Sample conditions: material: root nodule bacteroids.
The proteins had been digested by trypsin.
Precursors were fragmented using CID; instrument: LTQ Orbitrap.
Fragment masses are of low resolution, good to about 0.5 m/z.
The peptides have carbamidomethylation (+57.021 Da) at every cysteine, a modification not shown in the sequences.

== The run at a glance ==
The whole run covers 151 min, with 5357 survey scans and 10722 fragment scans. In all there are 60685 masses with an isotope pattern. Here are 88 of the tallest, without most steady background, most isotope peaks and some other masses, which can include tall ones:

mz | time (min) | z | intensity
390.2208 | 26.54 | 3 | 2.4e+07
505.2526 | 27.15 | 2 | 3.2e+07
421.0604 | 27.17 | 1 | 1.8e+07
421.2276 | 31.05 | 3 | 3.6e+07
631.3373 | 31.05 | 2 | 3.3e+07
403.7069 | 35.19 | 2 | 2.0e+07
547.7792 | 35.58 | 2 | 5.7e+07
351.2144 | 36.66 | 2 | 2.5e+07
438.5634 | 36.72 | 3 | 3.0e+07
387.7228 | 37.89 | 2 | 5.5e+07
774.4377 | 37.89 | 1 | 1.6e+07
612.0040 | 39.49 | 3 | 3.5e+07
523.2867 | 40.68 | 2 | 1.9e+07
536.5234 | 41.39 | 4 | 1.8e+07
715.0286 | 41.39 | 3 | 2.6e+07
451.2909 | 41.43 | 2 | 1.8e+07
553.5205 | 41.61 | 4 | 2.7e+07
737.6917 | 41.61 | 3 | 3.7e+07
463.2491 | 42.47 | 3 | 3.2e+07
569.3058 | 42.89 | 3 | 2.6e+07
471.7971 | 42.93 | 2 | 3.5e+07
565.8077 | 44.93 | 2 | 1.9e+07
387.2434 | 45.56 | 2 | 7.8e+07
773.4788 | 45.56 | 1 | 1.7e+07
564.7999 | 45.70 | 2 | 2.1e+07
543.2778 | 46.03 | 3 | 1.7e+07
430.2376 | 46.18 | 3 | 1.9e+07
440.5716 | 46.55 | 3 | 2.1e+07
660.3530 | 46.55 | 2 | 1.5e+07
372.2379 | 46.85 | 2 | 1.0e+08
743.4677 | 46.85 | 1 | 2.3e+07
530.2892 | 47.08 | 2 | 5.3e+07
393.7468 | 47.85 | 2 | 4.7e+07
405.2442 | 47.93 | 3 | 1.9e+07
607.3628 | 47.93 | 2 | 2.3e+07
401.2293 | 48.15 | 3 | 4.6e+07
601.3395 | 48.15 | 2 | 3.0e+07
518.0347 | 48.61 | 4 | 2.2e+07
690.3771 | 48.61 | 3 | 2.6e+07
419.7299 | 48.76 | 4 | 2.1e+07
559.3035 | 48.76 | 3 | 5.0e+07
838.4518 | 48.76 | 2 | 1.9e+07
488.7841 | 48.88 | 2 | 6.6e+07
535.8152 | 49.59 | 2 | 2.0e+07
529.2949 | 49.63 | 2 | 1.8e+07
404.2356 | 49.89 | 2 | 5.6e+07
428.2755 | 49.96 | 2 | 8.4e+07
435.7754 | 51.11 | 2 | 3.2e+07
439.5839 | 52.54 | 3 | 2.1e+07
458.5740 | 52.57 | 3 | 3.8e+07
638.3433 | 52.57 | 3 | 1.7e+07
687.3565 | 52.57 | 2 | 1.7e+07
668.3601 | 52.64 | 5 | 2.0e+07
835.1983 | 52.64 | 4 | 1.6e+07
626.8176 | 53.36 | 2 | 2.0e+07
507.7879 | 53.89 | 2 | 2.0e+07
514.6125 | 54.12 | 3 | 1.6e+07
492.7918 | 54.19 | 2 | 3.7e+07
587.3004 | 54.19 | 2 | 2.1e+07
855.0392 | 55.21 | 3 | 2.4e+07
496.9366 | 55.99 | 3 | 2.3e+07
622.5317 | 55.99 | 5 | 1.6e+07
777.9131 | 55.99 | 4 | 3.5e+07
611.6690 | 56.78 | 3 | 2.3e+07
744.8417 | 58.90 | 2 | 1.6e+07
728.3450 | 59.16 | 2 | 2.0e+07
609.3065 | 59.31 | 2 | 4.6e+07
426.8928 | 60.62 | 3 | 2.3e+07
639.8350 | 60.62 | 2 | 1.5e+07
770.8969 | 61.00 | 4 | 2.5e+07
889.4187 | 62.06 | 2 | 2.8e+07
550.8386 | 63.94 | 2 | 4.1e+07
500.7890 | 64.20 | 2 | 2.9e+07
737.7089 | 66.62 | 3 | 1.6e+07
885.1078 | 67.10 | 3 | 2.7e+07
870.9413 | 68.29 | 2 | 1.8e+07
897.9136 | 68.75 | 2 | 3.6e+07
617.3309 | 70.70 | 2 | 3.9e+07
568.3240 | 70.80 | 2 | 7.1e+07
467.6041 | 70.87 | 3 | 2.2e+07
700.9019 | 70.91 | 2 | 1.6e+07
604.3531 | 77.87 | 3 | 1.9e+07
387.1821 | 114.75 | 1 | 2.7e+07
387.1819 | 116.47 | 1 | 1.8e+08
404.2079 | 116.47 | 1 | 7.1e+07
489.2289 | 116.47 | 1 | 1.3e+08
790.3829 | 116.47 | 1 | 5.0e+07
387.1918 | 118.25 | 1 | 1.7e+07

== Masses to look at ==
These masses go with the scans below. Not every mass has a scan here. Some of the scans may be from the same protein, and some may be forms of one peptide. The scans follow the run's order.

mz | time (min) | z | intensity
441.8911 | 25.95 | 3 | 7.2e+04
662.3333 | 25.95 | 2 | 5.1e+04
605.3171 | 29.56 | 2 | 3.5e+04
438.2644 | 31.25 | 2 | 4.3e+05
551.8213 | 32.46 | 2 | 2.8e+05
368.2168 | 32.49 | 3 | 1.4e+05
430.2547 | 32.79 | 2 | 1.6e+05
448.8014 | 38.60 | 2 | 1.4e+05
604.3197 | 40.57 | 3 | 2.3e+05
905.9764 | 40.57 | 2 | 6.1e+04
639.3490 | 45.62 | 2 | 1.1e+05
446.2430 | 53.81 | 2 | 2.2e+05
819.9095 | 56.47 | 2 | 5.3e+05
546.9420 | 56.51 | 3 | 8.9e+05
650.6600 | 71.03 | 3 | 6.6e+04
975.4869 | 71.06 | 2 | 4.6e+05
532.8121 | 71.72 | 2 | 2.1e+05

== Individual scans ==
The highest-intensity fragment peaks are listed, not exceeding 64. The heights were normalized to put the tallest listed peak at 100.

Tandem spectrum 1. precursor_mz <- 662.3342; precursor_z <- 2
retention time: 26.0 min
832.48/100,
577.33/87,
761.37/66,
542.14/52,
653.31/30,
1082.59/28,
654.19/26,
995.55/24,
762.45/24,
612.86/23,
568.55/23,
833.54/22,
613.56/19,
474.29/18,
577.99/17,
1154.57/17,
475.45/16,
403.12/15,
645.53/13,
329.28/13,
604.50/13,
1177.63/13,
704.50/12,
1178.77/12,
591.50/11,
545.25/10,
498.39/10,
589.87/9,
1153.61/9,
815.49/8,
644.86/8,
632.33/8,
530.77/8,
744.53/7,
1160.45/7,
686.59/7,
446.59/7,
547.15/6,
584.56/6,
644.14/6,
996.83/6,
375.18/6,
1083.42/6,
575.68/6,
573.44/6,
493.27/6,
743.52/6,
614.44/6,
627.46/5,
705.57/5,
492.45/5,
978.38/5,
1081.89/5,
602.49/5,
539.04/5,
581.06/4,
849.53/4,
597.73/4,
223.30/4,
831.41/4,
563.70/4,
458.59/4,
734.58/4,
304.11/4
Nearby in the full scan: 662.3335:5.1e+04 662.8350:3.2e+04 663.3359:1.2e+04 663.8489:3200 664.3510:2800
Peaks accounted for: [(704.50, "y_6"), (761.37, "y_7"), (832.48, "y_8"), (995.55, "y_9"), (498.39, "y_9++"), (1082.59, "y_10"), (542.14, "y_10++"), (1153.61, "y_11"), (577.33, "y_11++"), (612.86, "y_12++"), (329.28, "b_4"), (492.45, "b_5"), (849.53, "b_9"), (1177.63, "b_12"), (573.44, "y_5-NH3"), (743.52, "y_7-H2O"), (815.49, "y_8-NH3"), (474.29, "b_5-H2O"), (545.25, "b_6-H2O"), (602.49, "b_7-H2O"), (831.41, "b_9-H2O"), (653.31, "p-H2O++"), (705.57, "y_6 isotope"), (762.45, "y_7 isotope"), (833.54, "y_8 isotope"), (1083.42, "y_10 isotope"), (1178.77, "b_12 isotope")]
Ranked matches:
- VAASYAGNDEKAK, 99%
From: Acetoacetyl-CoA reductase family protein (DLJ82_2866, A0A2Z4YIN0)

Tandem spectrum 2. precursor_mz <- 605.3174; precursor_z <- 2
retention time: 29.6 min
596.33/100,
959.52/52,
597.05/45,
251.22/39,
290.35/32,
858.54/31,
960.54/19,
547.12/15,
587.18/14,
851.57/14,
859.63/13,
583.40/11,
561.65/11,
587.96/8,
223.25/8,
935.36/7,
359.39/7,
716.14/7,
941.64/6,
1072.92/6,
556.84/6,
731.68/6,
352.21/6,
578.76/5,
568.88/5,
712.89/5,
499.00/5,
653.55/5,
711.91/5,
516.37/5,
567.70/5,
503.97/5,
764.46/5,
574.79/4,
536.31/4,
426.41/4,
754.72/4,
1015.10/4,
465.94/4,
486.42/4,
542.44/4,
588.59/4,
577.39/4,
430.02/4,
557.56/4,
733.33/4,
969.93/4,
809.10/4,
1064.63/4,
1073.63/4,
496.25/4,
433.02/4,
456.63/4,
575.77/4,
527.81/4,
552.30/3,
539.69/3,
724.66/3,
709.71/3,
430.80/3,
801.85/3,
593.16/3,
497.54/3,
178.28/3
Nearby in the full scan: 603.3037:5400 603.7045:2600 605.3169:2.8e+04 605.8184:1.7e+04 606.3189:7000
Peaks accounted for: [(858.54, "y_9"), (959.52, "y_10"), (251.22, "b_2"), (352.21, "b_3"), (486.42, "y_5-H2O"), (223.25, "a_2"), (596.33, "p-H2O++"), (859.63, "y_9 isotope"), (960.54, "y_10 isotope")]
Ranked matches:
- HLTPGEAATANK, 95%
From: 4-deoxy-L-threo-5-hexosulose-uronate ketol-isomerase (kduI, A0A179BUU7)

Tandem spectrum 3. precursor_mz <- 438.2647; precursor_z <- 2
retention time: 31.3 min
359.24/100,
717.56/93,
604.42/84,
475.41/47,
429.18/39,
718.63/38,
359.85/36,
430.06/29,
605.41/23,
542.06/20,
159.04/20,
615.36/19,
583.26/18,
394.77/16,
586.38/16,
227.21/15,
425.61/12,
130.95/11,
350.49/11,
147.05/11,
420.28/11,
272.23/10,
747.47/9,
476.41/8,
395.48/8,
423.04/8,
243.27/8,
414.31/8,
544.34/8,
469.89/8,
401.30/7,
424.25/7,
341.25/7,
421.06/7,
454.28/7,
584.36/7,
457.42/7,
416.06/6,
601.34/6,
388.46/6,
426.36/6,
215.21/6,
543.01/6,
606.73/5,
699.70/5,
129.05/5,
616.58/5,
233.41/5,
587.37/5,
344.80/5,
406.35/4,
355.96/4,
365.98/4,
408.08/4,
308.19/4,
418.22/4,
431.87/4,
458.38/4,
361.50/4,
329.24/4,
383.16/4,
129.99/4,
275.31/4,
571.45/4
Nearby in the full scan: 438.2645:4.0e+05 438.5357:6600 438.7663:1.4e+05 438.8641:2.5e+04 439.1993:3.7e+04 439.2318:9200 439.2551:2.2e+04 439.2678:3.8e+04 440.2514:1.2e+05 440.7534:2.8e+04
Peaks accounted for: [(147.05, "y_1"), (275.31, "y_2"), (388.46, "y_3"), (475.41, "y_4"), (604.42, "y_5"), (717.56, "y_6"), (359.24, "y_6++"), (159.04, "b_2"), (272.23, "b_3"), (401.30, "b_4"), (601.34, "b_6"), (457.42, "y_4-H2O"), (586.38, "y_5-H2O"), (383.16, "b_4-H2O"), (429.18, "p-H2O++"), (476.41, "y_4 isotope"), (605.41, "y_5 isotope"), (718.63, "y_6 isotope")]
Ranked matches:
- ASLESIKK, 45%
- ASIESLKK, 45%
Leucine and isoleucine cannot be told apart here.
From: Phospholipid-transporting ATPase (D2DWC5, Phaseolus vulgaris)

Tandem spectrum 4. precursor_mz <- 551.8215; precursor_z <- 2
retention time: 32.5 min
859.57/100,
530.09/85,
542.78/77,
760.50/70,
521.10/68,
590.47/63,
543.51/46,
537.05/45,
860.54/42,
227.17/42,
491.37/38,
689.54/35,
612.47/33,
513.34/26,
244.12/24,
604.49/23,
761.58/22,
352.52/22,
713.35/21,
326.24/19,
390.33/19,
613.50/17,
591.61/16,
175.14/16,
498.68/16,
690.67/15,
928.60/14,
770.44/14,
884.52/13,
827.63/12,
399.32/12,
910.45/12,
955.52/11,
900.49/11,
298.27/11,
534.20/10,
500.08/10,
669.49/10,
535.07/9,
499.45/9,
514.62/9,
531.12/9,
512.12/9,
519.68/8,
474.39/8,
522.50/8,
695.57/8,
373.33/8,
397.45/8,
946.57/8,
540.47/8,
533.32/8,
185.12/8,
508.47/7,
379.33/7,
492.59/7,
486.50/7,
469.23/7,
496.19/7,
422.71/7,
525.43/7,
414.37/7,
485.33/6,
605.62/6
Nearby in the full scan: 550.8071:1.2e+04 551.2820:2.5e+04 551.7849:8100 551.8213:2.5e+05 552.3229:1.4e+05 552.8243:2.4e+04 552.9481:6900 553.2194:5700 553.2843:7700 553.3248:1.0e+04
Peaks accounted for: [(175.14, "y_1"), (390.33, "y_4"), (491.37, "y_5"), (590.47, "y_6"), (689.54, "y_7"), (760.50, "y_8"), (859.57, "y_9"), (508.47, "y_10++"), (244.12, "b_2"), (414.37, "b_4"), (513.34, "b_5"), (612.47, "b_6"), (713.35, "b_7"), (770.44, "b_8"), (827.63, "b_9"), (928.60, "b_10"), (373.33, "y_4-NH3"), (474.39, "y_5-NH3"), (227.17, "b_2-NH3"), (326.24, "b_3-NH3"), (397.45, "b_4-NH3"), (695.57, "b_7-H2O"), (910.45, "b_10-H2O"), (485.33, "a_5"), (542.78, "p-H2O++"), (591.61, "y_6 isotope"), (613.50, "b_6 isotope"), (690.67, "y_7 isotope"), (761.58, "y_8 isotope"), (860.54, "y_9 isotope")]
Ranked matches:
- SRVAVVTGGTR, 99%
From: Acetoacetyl-CoA reductase family protein (DLJ82_2866, A0A2Z4YIN0)

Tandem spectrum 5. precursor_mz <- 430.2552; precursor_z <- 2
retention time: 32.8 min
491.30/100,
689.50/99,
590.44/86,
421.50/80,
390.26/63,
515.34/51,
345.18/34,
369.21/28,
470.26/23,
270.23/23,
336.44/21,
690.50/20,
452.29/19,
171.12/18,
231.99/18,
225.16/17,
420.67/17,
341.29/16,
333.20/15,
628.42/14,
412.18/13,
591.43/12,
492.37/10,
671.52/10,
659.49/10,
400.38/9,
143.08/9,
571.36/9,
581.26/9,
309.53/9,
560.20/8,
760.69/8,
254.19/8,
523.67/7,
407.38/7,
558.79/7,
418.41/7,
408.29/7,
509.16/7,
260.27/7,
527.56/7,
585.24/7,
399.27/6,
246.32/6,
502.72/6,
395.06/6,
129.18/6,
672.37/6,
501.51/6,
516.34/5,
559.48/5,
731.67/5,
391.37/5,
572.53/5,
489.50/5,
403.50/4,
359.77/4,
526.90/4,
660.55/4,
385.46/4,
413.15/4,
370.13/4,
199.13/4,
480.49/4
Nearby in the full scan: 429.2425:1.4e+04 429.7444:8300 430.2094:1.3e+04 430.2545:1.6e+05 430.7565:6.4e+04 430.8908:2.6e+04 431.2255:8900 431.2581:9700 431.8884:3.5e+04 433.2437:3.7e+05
Relative to scan 4, this peptide measures about 243.13 Da lighter. Shared peaks include scan 4's y_4, y_5, y_6 and y_7. Shifted by that mass: scan 4's b_4 to 171.12 (b_2 here), b_5 to 270.23 (b_3 here), b_6 to 369.21 (b_4 here), b_7 to 470.26 (b_5 here).
Peaks accounted for: [(333.20, "y_3"), (390.26, "y_4"), (491.30, "y_5"), (590.44, "y_6"), (689.50, "y_7"), (345.18, "y_7++"), (171.12, "b_2"), (270.23, "b_3"), (369.21, "b_4"), (470.26, "b_5"), (452.29, "b_5-H2O"), (143.08, "a_2"), (341.29, "a_4"), (421.50, "p-H2O++"), (370.13, "b_4 isotope"), (391.37, "y_4 isotope"), (492.37, "y_5 isotope"), (591.43, "y_6 isotope"), (690.50, "y_7 isotope")]
Ranked matches:
- VAVVTGGTR, 98%
From: Acetoacetyl-CoA reductase family protein (DLJ82_2866, A0A2Z4YIN0)

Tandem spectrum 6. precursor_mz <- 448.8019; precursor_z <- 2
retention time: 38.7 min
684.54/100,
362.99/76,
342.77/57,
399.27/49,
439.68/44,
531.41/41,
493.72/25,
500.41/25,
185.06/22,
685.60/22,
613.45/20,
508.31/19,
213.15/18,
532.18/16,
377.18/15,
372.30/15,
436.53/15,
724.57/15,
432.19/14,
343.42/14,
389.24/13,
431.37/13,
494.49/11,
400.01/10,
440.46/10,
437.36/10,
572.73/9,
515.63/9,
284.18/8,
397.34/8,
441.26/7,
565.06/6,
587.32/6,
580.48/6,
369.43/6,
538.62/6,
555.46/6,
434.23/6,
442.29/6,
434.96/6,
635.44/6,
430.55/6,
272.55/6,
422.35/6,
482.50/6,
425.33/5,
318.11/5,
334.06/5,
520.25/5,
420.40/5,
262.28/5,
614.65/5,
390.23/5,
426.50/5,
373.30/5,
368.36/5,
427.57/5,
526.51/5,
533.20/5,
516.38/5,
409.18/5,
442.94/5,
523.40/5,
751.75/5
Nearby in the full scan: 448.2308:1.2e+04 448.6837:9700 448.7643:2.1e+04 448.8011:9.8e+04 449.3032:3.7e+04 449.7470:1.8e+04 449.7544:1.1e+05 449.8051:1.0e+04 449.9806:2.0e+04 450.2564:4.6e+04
Peaks accounted for: [(372.30, "y_4"), (500.41, "y_5"), (613.45, "y_6"), (684.54, "y_7"), (342.77, "y_7++"), (399.27, "y_8++"), (213.15, "b_2"), (284.18, "b_3"), (397.34, "b_4"), (508.31, "b_5-NH3"), (439.68, "p-H2O++"), (373.30, "y_4 isotope"), (685.60, "y_7 isotope")]
Ranked matches:
- VLALKPGAK, 99%
From: Apple domain-containing protein (A4A59_35835, A0A154IRG5)

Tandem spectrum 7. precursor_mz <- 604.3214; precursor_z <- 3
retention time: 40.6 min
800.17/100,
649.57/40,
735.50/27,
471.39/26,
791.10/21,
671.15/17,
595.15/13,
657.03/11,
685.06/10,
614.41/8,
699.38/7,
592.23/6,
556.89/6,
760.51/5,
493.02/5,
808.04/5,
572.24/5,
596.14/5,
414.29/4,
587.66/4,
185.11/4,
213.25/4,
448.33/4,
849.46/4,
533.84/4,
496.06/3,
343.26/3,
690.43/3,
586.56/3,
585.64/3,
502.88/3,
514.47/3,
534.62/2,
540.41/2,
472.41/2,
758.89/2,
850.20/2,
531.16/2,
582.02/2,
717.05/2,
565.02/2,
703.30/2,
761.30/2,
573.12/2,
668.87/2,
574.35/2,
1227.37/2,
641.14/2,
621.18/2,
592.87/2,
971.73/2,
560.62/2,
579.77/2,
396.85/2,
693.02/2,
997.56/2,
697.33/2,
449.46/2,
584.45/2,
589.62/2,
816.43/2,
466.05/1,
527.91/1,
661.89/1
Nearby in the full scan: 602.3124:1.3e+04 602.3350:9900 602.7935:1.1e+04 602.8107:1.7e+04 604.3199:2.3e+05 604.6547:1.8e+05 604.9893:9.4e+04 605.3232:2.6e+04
Peaks accounted for: [(343.26, "y_3"), (471.39, "y_5"), (493.02, "y_9++"), (649.57, "y_12++"), (685.06, "y_13++"), (800.17, "y_15++"), (849.46, "y_16++"), (213.25, "b_2"), (614.41, "b_11++"), (671.15, "b_12++"), (791.10, "y_15-H2O++"), (690.43, "b_13-H2O++"), (185.11, "a_2"), (472.41, "y_5 isotope")]
Ranked matches:
- IVETAGQQERDIGAAPR, 99%
From: Apple domain-containing protein (A4A59_35835, A0A154IRG5)

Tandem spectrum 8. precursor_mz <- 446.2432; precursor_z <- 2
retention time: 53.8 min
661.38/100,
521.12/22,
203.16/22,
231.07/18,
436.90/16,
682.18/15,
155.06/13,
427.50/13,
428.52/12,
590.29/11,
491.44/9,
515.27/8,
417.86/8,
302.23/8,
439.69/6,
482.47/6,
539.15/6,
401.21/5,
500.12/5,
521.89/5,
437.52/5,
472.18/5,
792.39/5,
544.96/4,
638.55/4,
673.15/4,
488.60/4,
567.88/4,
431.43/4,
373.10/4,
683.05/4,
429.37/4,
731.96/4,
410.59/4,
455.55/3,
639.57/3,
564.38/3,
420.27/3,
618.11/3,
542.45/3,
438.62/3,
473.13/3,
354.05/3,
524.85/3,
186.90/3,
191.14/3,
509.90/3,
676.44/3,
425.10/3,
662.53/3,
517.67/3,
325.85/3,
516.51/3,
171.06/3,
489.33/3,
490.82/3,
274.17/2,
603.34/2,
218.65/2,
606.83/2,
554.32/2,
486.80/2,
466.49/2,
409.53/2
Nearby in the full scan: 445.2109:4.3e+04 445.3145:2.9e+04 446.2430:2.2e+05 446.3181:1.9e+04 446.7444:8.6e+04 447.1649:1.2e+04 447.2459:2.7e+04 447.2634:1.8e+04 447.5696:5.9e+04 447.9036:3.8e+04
Peaks accounted for: [(420.27, "y_3"), (491.44, "y_4"), (590.29, "y_5"), (661.38, "y_6"), (792.39, "y_7"), (231.07, "b_2"), (302.23, "b_3"), (401.21, "b_4"), (472.18, "b_5"), (203.16, "a_2"), (274.17, "a_3"), (662.53, "y_6 isotope")]
Ranked matches:
- VMAVAWSK, 99%
From: Apple domain-containing protein (A4A59_35835, A0A154IRG5)

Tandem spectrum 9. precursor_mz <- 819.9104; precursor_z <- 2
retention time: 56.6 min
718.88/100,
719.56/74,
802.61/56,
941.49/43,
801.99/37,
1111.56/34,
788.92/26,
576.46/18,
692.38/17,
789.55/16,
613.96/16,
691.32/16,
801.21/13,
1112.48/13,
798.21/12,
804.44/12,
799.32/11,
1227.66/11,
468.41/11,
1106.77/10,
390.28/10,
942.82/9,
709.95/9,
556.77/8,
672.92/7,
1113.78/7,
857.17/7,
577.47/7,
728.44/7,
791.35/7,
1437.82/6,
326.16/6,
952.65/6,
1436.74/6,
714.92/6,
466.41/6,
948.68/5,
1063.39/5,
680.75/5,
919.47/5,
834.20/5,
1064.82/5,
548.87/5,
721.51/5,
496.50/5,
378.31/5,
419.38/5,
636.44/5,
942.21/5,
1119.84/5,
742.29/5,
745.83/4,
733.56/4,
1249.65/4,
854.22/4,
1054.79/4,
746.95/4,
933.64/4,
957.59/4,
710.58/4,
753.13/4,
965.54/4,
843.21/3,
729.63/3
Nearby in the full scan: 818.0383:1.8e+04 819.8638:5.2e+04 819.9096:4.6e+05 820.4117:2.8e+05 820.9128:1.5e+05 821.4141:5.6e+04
Peaks accounted for: [(390.28, "y_3"), (576.46, "y_5"), (691.32, "y_6"), (804.44, "y_7"), (941.49, "y_8"), (1111.56, "y_10"), (556.77, "y_10++"), (613.96, "y_11++"), (718.88, "y_13++"), (948.68, "b_9"), (1249.65, "b_12"), (709.95, "y_13-H2O++"), (577.47, "y_5 isotope"), (1112.48, "y_10 isotope")]
Ranked matches:
- TTPIDGIHLDADNTR, 99%
From: Arylesterase (A4U53_06430, A0A179BE32)

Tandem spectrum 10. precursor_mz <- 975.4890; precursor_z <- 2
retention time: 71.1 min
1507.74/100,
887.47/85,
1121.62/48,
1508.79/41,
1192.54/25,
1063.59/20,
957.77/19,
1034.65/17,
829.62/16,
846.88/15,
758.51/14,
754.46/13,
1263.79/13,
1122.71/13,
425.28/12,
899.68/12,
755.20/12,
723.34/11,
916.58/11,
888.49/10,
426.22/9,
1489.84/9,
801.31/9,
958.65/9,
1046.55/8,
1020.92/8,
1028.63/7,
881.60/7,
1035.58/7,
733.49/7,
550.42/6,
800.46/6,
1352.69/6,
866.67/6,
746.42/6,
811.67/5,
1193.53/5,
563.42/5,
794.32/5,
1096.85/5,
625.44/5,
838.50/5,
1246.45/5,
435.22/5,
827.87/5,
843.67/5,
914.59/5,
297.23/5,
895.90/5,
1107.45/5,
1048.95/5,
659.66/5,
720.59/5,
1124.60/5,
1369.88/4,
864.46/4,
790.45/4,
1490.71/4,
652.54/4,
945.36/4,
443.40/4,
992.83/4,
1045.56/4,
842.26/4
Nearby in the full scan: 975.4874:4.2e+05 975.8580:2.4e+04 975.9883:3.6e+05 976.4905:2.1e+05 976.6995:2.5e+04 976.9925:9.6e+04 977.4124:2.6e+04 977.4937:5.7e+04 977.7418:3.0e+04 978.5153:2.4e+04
Peaks accounted for: [(563.42, "y_5"), (733.49, "y_7"), (790.45, "y_8"), (887.47, "y_9"), (1034.65, "y_10"), (1121.62, "y_11"), (1192.54, "y_12"), (1263.79, "y_13"), (1507.74, "y_15"), (754.46, "y_15++"), (443.40, "b_5"), (758.51, "b_8"), (829.62, "b_9"), (916.58, "b_10"), (1063.59, "b_11"), (1489.84, "y_15-H2O"), (425.28, "b_5-H2O"), (811.67, "b_9-H2O"), (899.68, "b_10-NH3"), (1045.56, "b_11-H2O"), (1046.55, "b_11-NH3"), (1369.88, "b_15-H2O"), (888.49, "y_9 isotope"), (1122.71, "y_11 isotope"), (1193.53, "y_12 isotope"), (1508.79, "y_15 isotope")]
Ranked matches:
- ATGNVPFAASFPGGIEESAK, 90%
From: Arylesterase (A4U53_06430, A0A179BE32)

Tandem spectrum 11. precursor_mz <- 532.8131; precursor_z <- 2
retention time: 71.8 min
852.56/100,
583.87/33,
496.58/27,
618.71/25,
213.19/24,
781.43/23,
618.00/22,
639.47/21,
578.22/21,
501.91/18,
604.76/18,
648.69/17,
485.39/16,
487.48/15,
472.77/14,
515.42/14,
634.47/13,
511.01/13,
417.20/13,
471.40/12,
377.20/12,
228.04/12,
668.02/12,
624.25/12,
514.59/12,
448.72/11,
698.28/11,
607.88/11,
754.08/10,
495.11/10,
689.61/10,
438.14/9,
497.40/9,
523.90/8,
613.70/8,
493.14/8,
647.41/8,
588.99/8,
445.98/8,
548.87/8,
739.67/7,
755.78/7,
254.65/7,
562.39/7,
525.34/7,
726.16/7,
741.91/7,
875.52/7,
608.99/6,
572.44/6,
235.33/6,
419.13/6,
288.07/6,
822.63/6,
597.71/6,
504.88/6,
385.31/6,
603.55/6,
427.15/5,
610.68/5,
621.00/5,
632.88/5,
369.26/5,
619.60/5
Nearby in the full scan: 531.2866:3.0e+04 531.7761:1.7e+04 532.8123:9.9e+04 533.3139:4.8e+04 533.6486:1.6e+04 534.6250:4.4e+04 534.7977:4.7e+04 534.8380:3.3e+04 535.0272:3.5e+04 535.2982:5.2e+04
Peaks accounted for: [(487.48, "y_5"), (634.47, "y_6"), (781.43, "y_7"), (852.56, "y_8"), (213.19, "b_2"), (578.22, "b_5"), (647.41, "b_6-H2O"), (523.90, "p-H2O++")]
Ranked matches:
- LVAFFSGPVK, 90%
From: Apple domain-containing protein (A4A59_35835, A0A154IRG5)

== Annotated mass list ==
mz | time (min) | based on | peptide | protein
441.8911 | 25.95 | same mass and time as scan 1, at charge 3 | VAASYAGNDEKAK | Acetoacetyl-CoA reductase family protein (A0A2Z4YIN0)
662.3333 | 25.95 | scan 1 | VAASYAGNDEKAK | Acetoacetyl-CoA reductase family protein (A0A2Z4YIN0)
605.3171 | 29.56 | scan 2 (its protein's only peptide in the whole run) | HLTPGEAATANK | kduI (rests on one peptide)
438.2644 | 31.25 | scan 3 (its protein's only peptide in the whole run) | ASLESIKK (I or L uncertain) | Phospholipid-transporting ATPase (D2DWC5) (rests on one peptide)
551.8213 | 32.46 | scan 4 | SRVAVVTGGTR | Acetoacetyl-CoA reductase family protein (A0A2Z4YIN0)
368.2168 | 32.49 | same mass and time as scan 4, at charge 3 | SRVAVVTGGTR | Acetoacetyl-CoA reductase family protein (A0A2Z4YIN0)
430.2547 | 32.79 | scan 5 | VAVVTGGTR | Acetoacetyl-CoA reductase family protein (A0A2Z4YIN0)
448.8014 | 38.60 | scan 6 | VLALKPGAK | Apple domain-containing protein (A0A154IRG5)
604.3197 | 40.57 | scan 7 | IVETAGQQERDIGAAPR | Apple domain-containing protein (A0A154IRG5)
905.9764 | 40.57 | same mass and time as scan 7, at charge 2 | IVETAGQQERDIGAAPR | Apple domain-containing protein (A0A154IRG5)
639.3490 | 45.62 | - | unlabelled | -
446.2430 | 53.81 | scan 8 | VMAVAWSK | Apple domain-containing protein (A0A154IRG5)
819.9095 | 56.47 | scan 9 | TTPIDGIHLDADNTR | Arylesterase (A0A179BE32)
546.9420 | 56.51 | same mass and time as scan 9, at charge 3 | TTPIDGIHLDADNTR | Arylesterase (A0A179BE32)
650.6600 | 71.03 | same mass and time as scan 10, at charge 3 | ATGNVPFAASFPGGIEESAK | Arylesterase (A0A179BE32)
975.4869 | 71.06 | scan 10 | ATGNVPFAASFPGGIEESAK | Arylesterase (A0A179BE32)
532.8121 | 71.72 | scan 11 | LVAFFSGPVK | Apple domain-containing protein (A0A154IRG5)

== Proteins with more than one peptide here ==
- Scans 1, 4 and 5: 3 peptides of Acetoacetyl-CoA reductase family protein (DLJ82_2866, A0A2Z4YIN0). These scans cover residues 2-12 and 29-41 of its 241 residues.
- Scans 6, 7, 8 and 11: 4 peptides of Apple domain-containing protein (A4A59_35835, A0A154IRG5). These scans cover residues 98-114, 1156-1165, 1187-1194 and 1319-1327 of its 1822 residues.
- Scans 9 and 10: 2 peptides of Arylesterase (A4U53_06430, A0A179BE32). These scans cover residues 139-158 and 183-197 of its 213 residues.